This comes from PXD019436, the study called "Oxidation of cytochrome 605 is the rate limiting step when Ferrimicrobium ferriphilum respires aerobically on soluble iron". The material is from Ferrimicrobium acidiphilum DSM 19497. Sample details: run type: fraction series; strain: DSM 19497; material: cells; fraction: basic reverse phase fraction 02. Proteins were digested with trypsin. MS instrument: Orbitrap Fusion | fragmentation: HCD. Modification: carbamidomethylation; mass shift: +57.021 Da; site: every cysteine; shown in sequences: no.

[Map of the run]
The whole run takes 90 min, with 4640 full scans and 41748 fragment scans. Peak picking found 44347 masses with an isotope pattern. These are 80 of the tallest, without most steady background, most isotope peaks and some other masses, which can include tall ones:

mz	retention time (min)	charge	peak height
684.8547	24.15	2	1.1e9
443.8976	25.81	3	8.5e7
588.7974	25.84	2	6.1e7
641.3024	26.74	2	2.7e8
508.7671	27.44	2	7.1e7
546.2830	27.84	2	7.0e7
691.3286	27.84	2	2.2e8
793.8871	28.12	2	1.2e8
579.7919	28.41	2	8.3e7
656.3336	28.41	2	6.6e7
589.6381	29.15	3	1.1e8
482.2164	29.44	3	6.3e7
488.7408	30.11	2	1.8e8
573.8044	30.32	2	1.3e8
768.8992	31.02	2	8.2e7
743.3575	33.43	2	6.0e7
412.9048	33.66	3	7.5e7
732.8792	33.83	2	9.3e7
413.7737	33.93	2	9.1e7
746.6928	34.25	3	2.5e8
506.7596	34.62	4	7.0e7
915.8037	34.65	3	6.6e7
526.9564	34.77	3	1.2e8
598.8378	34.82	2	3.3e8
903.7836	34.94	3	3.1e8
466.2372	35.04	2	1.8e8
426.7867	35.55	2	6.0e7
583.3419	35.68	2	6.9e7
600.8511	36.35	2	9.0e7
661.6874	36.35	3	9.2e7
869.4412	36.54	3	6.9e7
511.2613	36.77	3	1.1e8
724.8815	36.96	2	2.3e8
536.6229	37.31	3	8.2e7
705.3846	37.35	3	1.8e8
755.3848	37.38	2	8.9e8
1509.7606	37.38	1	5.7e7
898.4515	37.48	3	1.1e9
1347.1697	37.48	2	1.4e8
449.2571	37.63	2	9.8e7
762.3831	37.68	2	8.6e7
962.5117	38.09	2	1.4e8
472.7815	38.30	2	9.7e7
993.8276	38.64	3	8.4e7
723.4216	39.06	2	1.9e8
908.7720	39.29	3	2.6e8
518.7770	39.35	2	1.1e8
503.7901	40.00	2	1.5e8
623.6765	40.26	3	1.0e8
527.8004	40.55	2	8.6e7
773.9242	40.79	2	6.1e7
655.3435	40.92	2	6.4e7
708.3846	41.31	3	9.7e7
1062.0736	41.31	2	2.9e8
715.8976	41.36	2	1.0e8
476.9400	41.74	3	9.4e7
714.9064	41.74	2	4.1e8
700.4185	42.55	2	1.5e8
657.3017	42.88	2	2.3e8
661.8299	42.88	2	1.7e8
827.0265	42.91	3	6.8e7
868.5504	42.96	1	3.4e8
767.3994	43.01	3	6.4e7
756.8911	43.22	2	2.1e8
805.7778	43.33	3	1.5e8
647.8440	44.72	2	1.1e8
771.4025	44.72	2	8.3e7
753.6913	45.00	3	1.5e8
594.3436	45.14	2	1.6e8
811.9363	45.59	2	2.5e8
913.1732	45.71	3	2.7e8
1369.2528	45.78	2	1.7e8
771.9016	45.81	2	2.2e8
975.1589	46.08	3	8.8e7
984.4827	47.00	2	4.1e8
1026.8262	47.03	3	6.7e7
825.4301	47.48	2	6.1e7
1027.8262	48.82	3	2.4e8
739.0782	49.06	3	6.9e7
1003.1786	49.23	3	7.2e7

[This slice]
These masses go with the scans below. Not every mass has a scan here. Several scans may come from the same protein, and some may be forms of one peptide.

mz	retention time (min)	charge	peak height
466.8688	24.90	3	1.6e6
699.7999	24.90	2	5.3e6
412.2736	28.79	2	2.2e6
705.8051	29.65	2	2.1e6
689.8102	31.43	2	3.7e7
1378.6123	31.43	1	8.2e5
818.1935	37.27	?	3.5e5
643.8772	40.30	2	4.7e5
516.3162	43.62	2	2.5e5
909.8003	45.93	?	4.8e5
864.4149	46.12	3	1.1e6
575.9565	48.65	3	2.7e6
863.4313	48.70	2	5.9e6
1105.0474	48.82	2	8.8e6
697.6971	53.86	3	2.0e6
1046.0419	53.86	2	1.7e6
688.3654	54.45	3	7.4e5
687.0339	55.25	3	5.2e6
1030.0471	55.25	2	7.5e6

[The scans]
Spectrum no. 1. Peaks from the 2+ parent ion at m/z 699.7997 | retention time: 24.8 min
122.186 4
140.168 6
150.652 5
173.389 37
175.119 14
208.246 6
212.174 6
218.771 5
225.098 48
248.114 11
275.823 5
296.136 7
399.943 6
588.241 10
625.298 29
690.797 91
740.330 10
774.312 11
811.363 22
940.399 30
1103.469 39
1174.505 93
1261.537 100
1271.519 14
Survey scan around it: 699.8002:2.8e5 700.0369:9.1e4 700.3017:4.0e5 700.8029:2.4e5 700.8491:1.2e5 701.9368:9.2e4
Fragment ions:
175.119 → y1
625.298 → y5
740.330 → y6
811.363 → y7
940.399 → y8
1103.469 → y9
1174.505 → y10
1261.537 → y11
225.098 → b2
296.136 → b3
588.241 → b5
774.312 → b7
690.797 → precursor-H2O^2+
Matches: {"HSAYEADTSFDR": 0.99}
Source protein: DUF3501 family protein (FEAC_15370, A0A0D8FU05)

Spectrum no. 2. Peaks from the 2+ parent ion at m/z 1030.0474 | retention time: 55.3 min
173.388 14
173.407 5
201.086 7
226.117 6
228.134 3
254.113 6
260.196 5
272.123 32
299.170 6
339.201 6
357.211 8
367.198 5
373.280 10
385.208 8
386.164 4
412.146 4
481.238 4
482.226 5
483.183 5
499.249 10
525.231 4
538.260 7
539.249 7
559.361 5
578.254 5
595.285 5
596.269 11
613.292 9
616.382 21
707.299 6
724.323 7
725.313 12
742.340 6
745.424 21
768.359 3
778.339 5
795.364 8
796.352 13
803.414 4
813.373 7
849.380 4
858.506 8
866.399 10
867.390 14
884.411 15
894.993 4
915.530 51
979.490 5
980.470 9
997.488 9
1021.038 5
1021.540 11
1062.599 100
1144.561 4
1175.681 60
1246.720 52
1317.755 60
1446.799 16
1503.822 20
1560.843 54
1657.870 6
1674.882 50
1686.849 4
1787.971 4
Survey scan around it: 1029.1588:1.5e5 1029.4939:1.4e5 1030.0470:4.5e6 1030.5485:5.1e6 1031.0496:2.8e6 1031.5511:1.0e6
Fragment ions:
260.196 → y2
373.280 → y3
559.361 → y4
616.382 → y5
745.424 → y6
858.506 → y7
915.530 → y8
1062.599 → y9
1175.681 → y10
1246.720 → y11
1317.755 → y12
1446.799 → y13
1503.822 → y14
1560.843 → y15
1674.882 → y16
1787.971 → y17
201.086 → b2
272.123 → b3
385.208 → b4
499.249 → b5
613.292 → b7
742.340 → b8
813.373 → b9
884.411 → b10
997.488 → b11
1144.561 → b12
1657.870 → y16-NH3
254.113 → b3-H2O
367.198 → b4-H2O
481.238 → b5-H2O
482.226 → b5-NH3
538.260 → b6-H2O
539.249 → b6-NH3
595.285 → b7-H2O
596.269 → b7-NH3
724.323 → b8-H2O
725.313 → b8-NH3
795.364 → b9-H2O
796.352 → b9-NH3
866.399 → b10-H2O
867.390 → b10-NH3
979.490 → b11-H2O
980.470 → b11-NH3
357.211 → a4
1021.038 → precursor-H2O^2+
1021.540 → precursor-NH3^2+
228.134 → LN internal
299.170 → ALN internal
Matches: {"EAALNGGEAAIFGLEGWLLK": 0.99}
Source protein: Aspartyl/asparaginyl beta-hydroxylase (FEAC_21390, A0A0D8FS92)

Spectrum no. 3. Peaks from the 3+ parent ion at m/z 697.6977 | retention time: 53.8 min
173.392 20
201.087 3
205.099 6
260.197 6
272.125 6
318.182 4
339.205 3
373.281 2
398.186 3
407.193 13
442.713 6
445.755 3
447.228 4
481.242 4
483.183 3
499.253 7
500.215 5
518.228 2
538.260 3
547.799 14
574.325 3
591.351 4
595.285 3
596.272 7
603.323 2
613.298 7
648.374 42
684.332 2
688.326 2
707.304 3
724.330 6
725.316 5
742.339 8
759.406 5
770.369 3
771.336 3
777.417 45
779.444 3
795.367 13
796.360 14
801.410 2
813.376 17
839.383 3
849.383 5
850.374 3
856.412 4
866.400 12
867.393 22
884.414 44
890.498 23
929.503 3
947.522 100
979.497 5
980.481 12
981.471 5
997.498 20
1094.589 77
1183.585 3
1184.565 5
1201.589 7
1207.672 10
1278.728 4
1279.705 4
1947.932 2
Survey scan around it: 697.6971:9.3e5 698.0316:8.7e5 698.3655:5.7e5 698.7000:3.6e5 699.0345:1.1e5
Relative to scan 2, the neutral mass is about 31.99 Da heavier. Recurring here: that scan's b5, b7, b8, b9, b10, b11, y2 and y3. Moved by the same mass: scan 2's y4 to 591.351, y5 to 648.374, y6 to 777.417, y7 to 890.498, y8 to 947.522.
Fragment ions:
260.197 → y2
373.281 → y3
591.351 → y4
648.374 → y5
777.417 → y6
890.498 → y7
445.755 → y7^2+
947.522 → y8
1094.589 → y9
547.799 → y9^2+
1207.672 → y10
201.087 → b2
272.125 → b3
499.253 → b5
613.298 → b7
742.339 → b8
813.376 → b9
884.414 → b10
997.498 → b11
1201.589 → b13
574.325 → y4-NH3
759.406 → y6-H2O
481.242 → b5-H2O
538.260 → b6-H2O
595.285 → b7-H2O
596.272 → b7-NH3
724.330 → b8-H2O
725.316 → b8-NH3
795.367 → b9-H2O
866.400 → b10-H2O
867.393 → b10-NH3
1183.585 → b13-H2O
1184.565 → b13-NH3
205.099 → FG internal
318.182 → IFG internal
447.228 → FGLE internal
518.228 → LEGW[Dioxidation] internal
Matches: {"EAALNGGEAAIFGLEGW[Dioxidation]LLK": 0.90}
Source protein: Aspartyl/asparaginyl beta-hydroxylase (FEAC_21390, A0A0D8FS92)

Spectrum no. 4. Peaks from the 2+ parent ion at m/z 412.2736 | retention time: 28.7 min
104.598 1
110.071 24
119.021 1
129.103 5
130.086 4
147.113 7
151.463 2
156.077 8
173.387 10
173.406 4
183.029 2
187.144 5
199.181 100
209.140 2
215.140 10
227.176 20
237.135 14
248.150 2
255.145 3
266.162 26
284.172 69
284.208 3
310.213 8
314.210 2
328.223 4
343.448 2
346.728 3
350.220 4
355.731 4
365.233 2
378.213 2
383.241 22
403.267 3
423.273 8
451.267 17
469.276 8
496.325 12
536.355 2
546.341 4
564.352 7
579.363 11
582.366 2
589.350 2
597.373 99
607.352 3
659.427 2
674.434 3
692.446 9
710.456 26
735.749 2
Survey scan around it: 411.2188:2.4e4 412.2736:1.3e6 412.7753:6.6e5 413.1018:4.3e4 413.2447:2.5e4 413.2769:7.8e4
Fragment ions:
147.113 → y1
284.172 → y2
383.241 → y3
496.325 → y4
597.373 → y5
710.456 → y6
355.731 → y6^2+
227.176 → b2
328.223 → b3
129.103 → y1-H2O
130.086 → y1-NH3
266.162 → y2-H2O
365.233 → y3-H2O
579.363 → y5-H2O
692.446 → y6-H2O
346.728 → y6-H2O^2+
310.213 → b3-H2O
659.427 → b6-H2O
199.181 → a2
403.267 → precursor-H2O^2+
187.144 → LT-CO internal
209.140 → VH-CO internal
215.140 → LT internal
237.135 → VH internal
314.210 → TLV internal
350.220 → LVH internal
451.267 → TLVH internal
110.071 → immonium H
Matches: {"LLTLVHK": 0.99}
Source protein: 3-isopropylmalate dehydrogenase (leuB, A0A0D8FWL2)

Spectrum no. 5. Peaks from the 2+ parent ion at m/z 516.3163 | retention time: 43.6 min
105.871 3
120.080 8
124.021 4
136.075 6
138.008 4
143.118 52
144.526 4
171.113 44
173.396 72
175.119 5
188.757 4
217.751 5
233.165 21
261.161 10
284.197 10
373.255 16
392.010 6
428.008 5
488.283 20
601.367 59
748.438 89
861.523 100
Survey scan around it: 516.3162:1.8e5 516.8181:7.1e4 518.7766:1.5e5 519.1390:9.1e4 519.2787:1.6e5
Fragment ions:
175.119 → y1
373.255 → y3
488.283 → y4
601.367 → y5
748.438 → y6
861.523 → y7
171.113 → b2
284.197 → b3
143.118 → a2
233.165 → LF-CO internal
261.161 → LF internal
120.080 → immonium F
Matches: {"AVLFLDVVR": 0.99}
Source protein: Aspartyl/asparaginyl beta-hydroxylase (FEAC_21390, A0A0D8FS92)

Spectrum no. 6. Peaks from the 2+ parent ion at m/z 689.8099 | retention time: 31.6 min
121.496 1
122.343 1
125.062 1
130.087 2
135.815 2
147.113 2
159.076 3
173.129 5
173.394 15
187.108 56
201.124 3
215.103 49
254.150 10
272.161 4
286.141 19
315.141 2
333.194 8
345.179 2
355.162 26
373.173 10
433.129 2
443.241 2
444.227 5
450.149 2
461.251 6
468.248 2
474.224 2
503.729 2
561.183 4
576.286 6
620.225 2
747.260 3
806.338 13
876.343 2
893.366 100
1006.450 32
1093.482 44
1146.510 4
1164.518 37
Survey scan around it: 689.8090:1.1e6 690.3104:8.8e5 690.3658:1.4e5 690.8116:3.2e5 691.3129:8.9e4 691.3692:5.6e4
Fragment ions:
147.113 → y1
333.194 → y2
461.251 → y3
806.338 → y6
893.366 → y7
1006.450 → y8
503.729 → y8^2+
1093.482 → y9
1164.518 → y10
215.103 → b2
286.141 → b3
373.173 → b4
130.087 → y1-NH3
443.241 → y3-H2O
444.227 → y3-NH3
876.343 → y7-NH3
1146.510 → y10-H2O
355.162 → b4-H2O
468.248 → b5-H2O
187.108 → a2
345.179 → a4
159.076 → AS internal
173.129 → SI-CO internal
201.124 → SI internal
254.150 → ASI-H2O internal
272.161 → ASI internal
Matches: {"DVASISDDDQWK": 0.99}
Source protein: Aspartyl/asparaginyl beta-hydroxylase (FEAC_21390, A0A0D8FS92)

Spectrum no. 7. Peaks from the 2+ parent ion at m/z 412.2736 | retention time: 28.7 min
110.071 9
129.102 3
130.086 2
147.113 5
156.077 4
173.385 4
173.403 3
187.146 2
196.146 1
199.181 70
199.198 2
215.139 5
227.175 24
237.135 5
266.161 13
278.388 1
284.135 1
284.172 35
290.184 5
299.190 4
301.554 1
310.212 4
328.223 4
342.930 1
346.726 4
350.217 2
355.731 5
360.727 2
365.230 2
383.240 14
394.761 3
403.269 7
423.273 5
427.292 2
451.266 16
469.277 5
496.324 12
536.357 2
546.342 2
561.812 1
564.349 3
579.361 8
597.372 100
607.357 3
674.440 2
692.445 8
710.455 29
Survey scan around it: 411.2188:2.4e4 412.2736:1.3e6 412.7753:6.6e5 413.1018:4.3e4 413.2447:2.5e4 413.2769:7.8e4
The same precursor as scan 4 and at about the same time. The peaks in common include that scan's b3, y1, y2, y3, y4, y5, y6 and y6^2+.
Fragment ions:
147.113 → y1
284.172 → y2
383.240 → y3
496.324 → y4
597.372 → y5
299.190 → y5^2+
710.455 → y6
355.731 → y6^2+
227.175 → b2
328.223 → b3
129.102 → y1-H2O
130.086 → y1-NH3
266.161 → y2-H2O
365.230 → y3-H2O
579.361 → y5-H2O
290.184 → y5-H2O^2+
692.445 → y6-H2O
346.726 → y6-H2O^2+
310.212 → b3-H2O
199.181 → a2
403.269 → precursor-H2O^2+
187.146 → LT-CO internal
215.139 → LT internal
237.135 → VH internal
350.217 → LVH internal
427.292 → LTLV internal
451.266 → TLVH internal
110.071 → immonium H
Matches: {"LLTLVHK": 0.99}
Source protein: 3-isopropylmalate dehydrogenase (leuB, A0A0D8FWL2)

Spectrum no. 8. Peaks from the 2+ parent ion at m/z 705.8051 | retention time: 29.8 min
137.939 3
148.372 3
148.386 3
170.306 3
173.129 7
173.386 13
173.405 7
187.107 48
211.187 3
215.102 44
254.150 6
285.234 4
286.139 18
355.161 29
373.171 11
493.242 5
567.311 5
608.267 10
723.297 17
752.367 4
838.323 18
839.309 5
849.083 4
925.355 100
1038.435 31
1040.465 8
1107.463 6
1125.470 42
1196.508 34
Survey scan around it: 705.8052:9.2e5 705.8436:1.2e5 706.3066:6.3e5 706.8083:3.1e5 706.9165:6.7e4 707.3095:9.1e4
Against scan 6, this peptide measures about 31.99 Da heavier. The peaks in common include scan 6's b2, b3 and b4. Moved by the same mass: scan 6's y3 to 493.242, y6 to 838.323, y7 to 925.355, y8 to 1038.435, y9 to 1125.470.
Fragment ions:
493.242 → y3
608.267 → y4
723.297 → y5
838.323 → y6
925.355 → y7
1038.435 → y8
1125.470 → y9
1196.508 → y10
215.102 → b2
286.139 → b3
373.171 → b4
1107.463 → y9-H2O
355.161 → b4-H2O
187.107 → a2
Matches: {"DVASISDDDQW[Dioxidation]K": 0.90}
Source protein: Aspartyl/asparaginyl beta-hydroxylase (FEAC_21390, A0A0D8FS92)

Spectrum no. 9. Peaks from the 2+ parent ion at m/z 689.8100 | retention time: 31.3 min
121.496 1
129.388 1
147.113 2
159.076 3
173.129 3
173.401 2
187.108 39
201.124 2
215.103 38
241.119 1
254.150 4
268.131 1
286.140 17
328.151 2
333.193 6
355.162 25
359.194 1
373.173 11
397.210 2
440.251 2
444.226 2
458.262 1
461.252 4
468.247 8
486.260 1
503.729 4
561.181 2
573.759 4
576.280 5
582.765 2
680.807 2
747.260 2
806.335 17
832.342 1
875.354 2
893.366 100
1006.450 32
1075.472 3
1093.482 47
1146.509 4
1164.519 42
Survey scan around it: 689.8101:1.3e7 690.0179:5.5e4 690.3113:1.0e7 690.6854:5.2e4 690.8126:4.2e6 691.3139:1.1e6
Same precursor as scan 6 and at about the same time. Recurring here: scan 6's y2, y3, y6, y7, y8, y8^2+, y9 and y10.
Fragment ions:
147.113 → y1
333.193 → y2
461.252 → y3
576.280 → y4
806.335 → y6
893.366 → y7
1006.450 → y8
503.729 → y8^2+
1093.482 → y9
1164.519 → y10
582.765 → y10^2+
215.103 → b2
286.140 → b3
373.173 → b4
486.260 → b5
444.226 → y3-NH3
875.354 → y7-H2O
1075.472 → y9-H2O
1146.509 → y10-H2O
573.759 → y10-H2O^2+
268.131 → b3-H2O
355.162 → b4-H2O
468.247 → b5-H2O
187.108 → a2
458.262 → a5
680.807 → precursor-H2O^2+
159.076 → AS internal
173.129 → SI-CO internal
201.124 → SI internal
359.194 → ASIS internal
Matches: {"DVASISDDDQWK": 0.99}
Source protein: Aspartyl/asparaginyl beta-hydroxylase (FEAC_21390, A0A0D8FS92)

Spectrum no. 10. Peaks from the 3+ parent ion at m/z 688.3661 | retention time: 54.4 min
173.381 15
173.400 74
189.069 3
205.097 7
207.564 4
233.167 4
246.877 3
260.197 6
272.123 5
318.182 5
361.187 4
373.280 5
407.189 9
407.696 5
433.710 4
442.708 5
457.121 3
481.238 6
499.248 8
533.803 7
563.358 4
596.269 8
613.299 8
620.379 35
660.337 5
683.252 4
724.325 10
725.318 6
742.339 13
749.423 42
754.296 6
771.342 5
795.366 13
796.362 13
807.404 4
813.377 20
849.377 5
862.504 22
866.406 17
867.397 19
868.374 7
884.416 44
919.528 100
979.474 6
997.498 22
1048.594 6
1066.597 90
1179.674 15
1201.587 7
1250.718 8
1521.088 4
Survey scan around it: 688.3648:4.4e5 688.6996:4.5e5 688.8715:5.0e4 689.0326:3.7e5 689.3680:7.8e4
Against scan 2, the neutral mass is about 4.00 Da heavier. The peaks in common include that scan's b5, b7, b8, b9, b10, b11, y2 and y3. Moved by the same mass: that scan's y4 to 563.358, y5 to 620.379, y6 to 749.423, y7 to 862.504, y8 to 919.528.
Fragment ions:
260.197 → y2
373.280 → y3
563.358 → y4
620.379 → y5
749.423 → y6
862.504 → y7
919.528 → y8
1066.597 → y9
533.803 → y9^2+
1179.674 → y10
1250.718 → y11
272.123 → b3
499.248 → b5
613.299 → b7
742.339 → b8
813.377 → b9
884.416 → b10
997.498 → b11
1201.587 → b13
1048.594 → y9-H2O
481.238 → b5-H2O
596.269 → b7-NH3
724.325 → b8-H2O
725.318 → b8-NH3
795.366 → b9-H2O
866.406 → b10-H2O
867.397 → b10-NH3
205.097 → FG internal
318.182 → IFG internal
361.187 → GW[Trp->Kynurenin]L internal
Matches: {"EAALNGGEAAIFGLEGW[Trp->Kynurenin]LLK": 0.90}
Source protein: Aspartyl/asparaginyl beta-hydroxylase (FEAC_21390, A0A0D8FS92)

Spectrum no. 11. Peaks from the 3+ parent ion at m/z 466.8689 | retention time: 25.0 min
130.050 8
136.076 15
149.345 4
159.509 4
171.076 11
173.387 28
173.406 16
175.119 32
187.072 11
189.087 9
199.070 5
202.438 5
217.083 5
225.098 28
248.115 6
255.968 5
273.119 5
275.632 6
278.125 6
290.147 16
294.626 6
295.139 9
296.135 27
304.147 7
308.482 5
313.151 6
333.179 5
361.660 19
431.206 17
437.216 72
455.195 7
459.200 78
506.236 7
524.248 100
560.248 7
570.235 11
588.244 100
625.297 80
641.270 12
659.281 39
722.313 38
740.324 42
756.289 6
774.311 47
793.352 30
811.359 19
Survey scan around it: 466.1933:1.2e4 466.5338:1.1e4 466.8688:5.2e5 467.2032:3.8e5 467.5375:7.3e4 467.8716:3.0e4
The same neutral mass as scan 1, in a different charge state and at about the same time. Shared peaks include scan 1's b2, b3, b5, b7, y1, y5, y6 and y7.
Fragment ions:
175.119 → y1
290.147 → y2
437.216 → y3
524.248 → y4
625.297 → y5
313.151 → y5^2+
740.324 → y6
811.359 → y7
225.098 → b2
296.135 → b3
459.200 → b4
588.244 → b5
294.626 → b5^2+
659.281 → b6
774.311 → b7
273.119 → y2-NH3
506.236 → y4-H2O
304.147 → y5-H2O^2+
722.313 → y6-H2O
361.660 → y6-H2O^2+
793.352 → y7-H2O
278.125 → b3-H2O
570.235 → b5-H2O
641.270 → b6-H2O
431.206 → a4
560.248 → a5
171.076 → TS-H2O internal
187.072 → AD internal
189.087 → TS internal
199.070 → DT-H2O internal
217.083 → DT internal
136.076 → immonium Y
Matches: {"HSAYEADTSFDR": 0.99}
Source protein: DUF3501 family protein (FEAC_15370, A0A0D8FU05)

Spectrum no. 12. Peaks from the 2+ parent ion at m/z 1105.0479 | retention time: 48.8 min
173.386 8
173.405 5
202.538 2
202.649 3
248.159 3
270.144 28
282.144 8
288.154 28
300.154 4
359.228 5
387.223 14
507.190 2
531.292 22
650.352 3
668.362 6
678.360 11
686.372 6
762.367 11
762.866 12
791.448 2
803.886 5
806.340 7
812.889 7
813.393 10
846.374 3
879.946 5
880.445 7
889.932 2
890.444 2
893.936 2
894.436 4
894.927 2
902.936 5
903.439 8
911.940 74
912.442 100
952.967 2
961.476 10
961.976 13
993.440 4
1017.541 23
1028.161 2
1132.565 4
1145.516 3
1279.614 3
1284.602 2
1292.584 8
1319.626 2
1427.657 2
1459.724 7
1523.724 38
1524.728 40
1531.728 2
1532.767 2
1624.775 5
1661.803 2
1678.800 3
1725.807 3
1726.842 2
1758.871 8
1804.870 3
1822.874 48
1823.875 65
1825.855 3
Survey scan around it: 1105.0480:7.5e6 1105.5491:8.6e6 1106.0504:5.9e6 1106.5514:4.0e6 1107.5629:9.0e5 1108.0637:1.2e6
Fragment ions:
248.159 → y2
531.292 → y4
678.360 → y5
791.448 → y6
1017.541 → y8
1132.565 → y9
1279.614 → y10
1523.724 → y12
762.367 → y12^2+
1624.775 → y13
812.889 → y13^2+
1725.807 → y14
1822.874 → y15
911.940 → y15^2+
961.476 → y16^2+
288.154 → b3
387.223 → b4
686.372 → b7
1531.728 → b14
1678.800 → b15
1459.724 → y12-CH4SO
803.886 → y13-H2O^2+
1758.871 → y15-CH4SO
1804.870 → y15-H2O
879.946 → y15-CH4SO^2+
902.936 → y15-H2O^2+
952.967 → y16-NH3^2+
270.144 → b3-H2O
668.362 → b7-H2O
359.228 → a4
282.144 → PTT-H2O internal
300.154 → PTT internal
507.190 → PFM[Oxidation]D internal
762.866 → y12^2+ 13C
813.393 → y13^2+ 13C
880.445 → y15-CH4SO^2+ 13C
903.439 → y15-H2O^2+ 13C
912.442 → y15^2+ 13C
961.976 → y16^2+ 13C
1524.728 → y12 13C
1823.875 → y15 13C
Matches: {"SSIVPTTPFM[Oxidation]DPEIFPWTK": 0.99}
Source protein: Aspartyl/asparaginyl beta-hydroxylase (FEAC_21390, A0A0D8FS92)

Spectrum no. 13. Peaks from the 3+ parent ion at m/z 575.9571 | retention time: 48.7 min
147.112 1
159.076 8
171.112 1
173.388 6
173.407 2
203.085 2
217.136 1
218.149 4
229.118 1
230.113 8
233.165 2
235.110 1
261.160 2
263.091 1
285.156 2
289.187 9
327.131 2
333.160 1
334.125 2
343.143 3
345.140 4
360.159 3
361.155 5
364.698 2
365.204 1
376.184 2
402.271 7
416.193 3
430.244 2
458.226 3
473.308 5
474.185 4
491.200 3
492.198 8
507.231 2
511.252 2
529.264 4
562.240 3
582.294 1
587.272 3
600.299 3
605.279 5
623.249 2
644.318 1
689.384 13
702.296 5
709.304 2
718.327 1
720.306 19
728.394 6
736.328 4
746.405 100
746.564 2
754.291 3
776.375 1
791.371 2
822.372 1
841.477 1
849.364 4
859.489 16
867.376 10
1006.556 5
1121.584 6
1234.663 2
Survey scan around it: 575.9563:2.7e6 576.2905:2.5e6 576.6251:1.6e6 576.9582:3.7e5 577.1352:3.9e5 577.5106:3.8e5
Fragment ions:
147.112 → y1
218.149 → y2
289.187 → y3
402.271 → y4
473.308 → y5
689.384 → y7
746.405 → y8
859.489 → y9
430.244 → y9^2+
1006.556 → y10
1121.584 → y11
1234.663 → y12
159.076 → b2
230.113 → b3
361.155 → b4
492.198 → b5
605.279 → b6
720.306 → b7
867.376 → b8
728.394 → y8-H2O
364.698 → y8-H2O^2+
841.477 → y9-H2O
343.143 → b4-H2O
474.185 → b5-H2O
587.272 → b6-H2O
702.296 → b7-H2O
849.364 → b8-H2O
333.160 → a4
171.112 → LG internal
203.085 → AM internal
229.118 → LD internal
233.165 → FL-CO internal
261.160 → FL internal
334.125 → AMM internal
345.140 → GDTA internal
360.159 → MLD internal
376.184 → LDF internal
491.200 → MMLD internal
507.231 → MLDF internal
Matches: {"SAAMMLDFLGDTAIAAK": 0.99}
Source protein: 3-isopropylmalate dehydrogenase (leuB, A0A0D8FWL2)

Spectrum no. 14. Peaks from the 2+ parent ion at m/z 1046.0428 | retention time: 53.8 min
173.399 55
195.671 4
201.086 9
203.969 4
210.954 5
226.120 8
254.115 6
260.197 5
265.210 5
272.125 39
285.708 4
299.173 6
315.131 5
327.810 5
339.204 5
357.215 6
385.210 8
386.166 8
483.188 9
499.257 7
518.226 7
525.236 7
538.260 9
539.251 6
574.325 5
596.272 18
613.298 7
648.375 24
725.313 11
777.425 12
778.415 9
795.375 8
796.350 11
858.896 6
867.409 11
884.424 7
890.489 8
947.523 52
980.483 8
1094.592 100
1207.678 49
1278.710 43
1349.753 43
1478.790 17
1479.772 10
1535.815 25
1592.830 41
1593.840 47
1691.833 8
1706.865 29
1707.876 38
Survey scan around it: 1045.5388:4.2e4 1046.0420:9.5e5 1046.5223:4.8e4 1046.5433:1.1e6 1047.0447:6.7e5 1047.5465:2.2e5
The same neutral mass as scan 3, at another charge and at about the same time. Shared peaks include scan 3's b10, y2, y5, y6, y7, y8, y9 and y10.
Fragment ions:
260.197 → y2
648.375 → y5
777.425 → y6
890.489 → y7
947.523 → y8
1094.592 → y9
1207.678 → y10
1278.710 → y11
1349.753 → y12
1478.790 → y13
1535.815 → y14
1592.830 → y15
1706.865 → y16
201.086 → b2
272.125 → b3
385.210 → b4
499.257 → b5
613.298 → b7
884.424 → b10
574.325 → y4-NH3
254.115 → b3-H2O
538.260 → b6-H2O
539.251 → b6-NH3
596.272 → b7-NH3
725.313 → b8-NH3
795.375 → b9-H2O
796.350 → b9-NH3
980.483 → b11-NH3
357.215 → a4
299.173 → ALN internal
315.131 → GGEA internal
518.226 → LEGW[Dioxidation] internal
1593.840 → y15 13C
1707.876 → y16 13C
Matches: {"EAALNGGEAAIFGLEGW[Dioxidation]LLK": 0.85, "other": 0.15}
Source protein: Aspartyl/asparaginyl beta-hydroxylase (FEAC_21390, A0A0D8FS92)

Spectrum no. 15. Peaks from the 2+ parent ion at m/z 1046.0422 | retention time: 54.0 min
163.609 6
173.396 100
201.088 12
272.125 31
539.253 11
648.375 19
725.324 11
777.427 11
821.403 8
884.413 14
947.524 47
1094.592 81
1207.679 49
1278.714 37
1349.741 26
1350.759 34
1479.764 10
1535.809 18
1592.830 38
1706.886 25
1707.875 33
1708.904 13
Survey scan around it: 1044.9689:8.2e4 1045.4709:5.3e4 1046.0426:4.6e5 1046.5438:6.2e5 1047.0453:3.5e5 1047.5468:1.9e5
Same precursor as scan 14 and at about the same time. The peaks in common include scan 14's y8, y9, y10, y11, y12, y14, y15 and y16.
Fragment ions:
648.375 → y5
947.524 → y8
1094.592 → y9
1207.679 → y10
1278.714 → y11
1349.741 → y12
1535.809 → y14
1592.830 → y15
1706.886 → y16
201.088 → b2
272.125 → b3
884.413 → b10
539.253 → b6-NH3
1707.875 → y16 13C
Matches: {"EAALNGGEAAIFGLEGW[Dioxidation]LLK": 0.85, "other": 0.15}
Source protein: Aspartyl/asparaginyl beta-hydroxylase (FEAC_21390, A0A0D8FS92)

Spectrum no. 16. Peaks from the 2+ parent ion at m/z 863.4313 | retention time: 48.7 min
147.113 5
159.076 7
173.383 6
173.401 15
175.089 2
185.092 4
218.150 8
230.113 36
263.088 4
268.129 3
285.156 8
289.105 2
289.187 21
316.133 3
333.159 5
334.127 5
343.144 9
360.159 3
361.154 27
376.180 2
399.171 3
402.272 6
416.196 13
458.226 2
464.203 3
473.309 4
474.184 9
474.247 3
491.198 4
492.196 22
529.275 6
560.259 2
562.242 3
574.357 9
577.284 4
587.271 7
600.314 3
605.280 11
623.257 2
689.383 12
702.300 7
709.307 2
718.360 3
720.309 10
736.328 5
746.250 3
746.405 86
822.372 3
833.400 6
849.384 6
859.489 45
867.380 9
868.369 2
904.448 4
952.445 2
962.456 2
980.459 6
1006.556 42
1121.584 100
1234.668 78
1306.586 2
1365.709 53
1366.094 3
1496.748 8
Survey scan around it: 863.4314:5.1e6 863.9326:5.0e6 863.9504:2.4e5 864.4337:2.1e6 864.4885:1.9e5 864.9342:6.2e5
Same neutral mass as scan 13, at another charge and at about the same time. The peaks in common include that scan's y4, y5, y7, y8, y9, y10, y11 and y12.
Fragment ions:
147.113 → y1
218.150 → y2
289.187 → y3
402.272 → y4
473.309 → y5
574.357 → y6
689.383 → y7
746.405 → y8
859.489 → y9
1006.556 → y10
1121.584 → y11
1234.668 → y12
1365.709 → y13
1496.748 → y14
159.076 → b2
230.113 → b3
361.154 → b4
492.196 → b5
605.280 → b6
720.309 → b7
867.380 → b8
980.459 → b9
343.144 → b4-H2O
474.184 → b5-H2O
587.271 → b6-H2O
702.300 → b7-H2O
962.456 → b9-H2O
1306.586 → b13-H2O
333.159 → a4
464.203 → a5
577.284 → a6
263.088 → MM internal
334.127 → AMM internal
360.159 → MLD internal
491.198 → MMLD internal
Matches: {"SAAMMLDFLGDTAIAAK": 0.99}
Source protein: 3-isopropylmalate dehydrogenase (leuB, A0A0D8FWL2)

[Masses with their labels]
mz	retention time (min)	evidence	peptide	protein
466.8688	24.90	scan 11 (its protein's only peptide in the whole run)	HSAYEADTSFDR	DUF3501 family protein (A0A0D8FU05) (rests on one peptide)
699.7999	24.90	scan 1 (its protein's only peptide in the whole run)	HSAYEADTSFDR	DUF3501 family protein (A0A0D8FU05) (rests on one peptide)
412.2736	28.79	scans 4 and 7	LLTLVHK	leuB
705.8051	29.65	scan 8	DVASISDDDQW[Dioxidation]K	Aspartyl/asparaginyl beta-hydroxylase (A0A0D8FS92)
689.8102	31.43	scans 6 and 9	DVASISDDDQWK	Aspartyl/asparaginyl beta-hydroxylase (A0A0D8FS92)
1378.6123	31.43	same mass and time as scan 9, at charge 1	DVASISDDDQWK	Aspartyl/asparaginyl beta-hydroxylase (A0A0D8FS92)
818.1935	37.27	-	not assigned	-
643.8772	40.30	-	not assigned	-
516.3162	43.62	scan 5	AVLFLDVVR	Aspartyl/asparaginyl beta-hydroxylase (A0A0D8FS92)
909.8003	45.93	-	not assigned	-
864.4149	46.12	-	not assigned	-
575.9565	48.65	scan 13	SAAMMLDFLGDTAIAAK	leuB
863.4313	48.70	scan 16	SAAMMLDFLGDTAIAAK	leuB
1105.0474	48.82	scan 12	SSIVPTTPFM[Oxidation]DPEIFPWTK	Aspartyl/asparaginyl beta-hydroxylase (A0A0D8FS92)
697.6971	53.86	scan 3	EAALNGGEAAIFGLEGW[Dioxidation]LLK	Aspartyl/asparaginyl beta-hydroxylase (A0A0D8FS92)
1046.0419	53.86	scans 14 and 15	EAALNGGEAAIFGLEGW[Dioxidation]LLK	Aspartyl/asparaginyl beta-hydroxylase (A0A0D8FS92)
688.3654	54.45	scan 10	EAALNGGEAAIFGLEGW[Trp->Kynurenin]LLK	Aspartyl/asparaginyl beta-hydroxylase (A0A0D8FS92)
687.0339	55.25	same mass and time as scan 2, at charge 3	EAALNGGEAAIFGLEGWLLK	Aspartyl/asparaginyl beta-hydroxylase (A0A0D8FS92)
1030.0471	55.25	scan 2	EAALNGGEAAIFGLEGWLLK	Aspartyl/asparaginyl beta-hydroxylase (A0A0D8FS92)

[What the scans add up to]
- Scans 2, 3, 5, 6, 8, 9, 10, 12, 14 and 15: 4 peptides of Aspartyl/asparaginyl beta-hydroxylase (FEAC_21390, A0A0D8FS92). These scans cover residues 32-70, 102-113 and 220-228 of its 271 residues.
- Scans 4, 7, 13 and 16: 2 peptides of 3-isopropylmalate dehydrogenase (leuB, A0A0D8FWL2). These scans cover residues 177-183 and 295-311 of its 339 residues.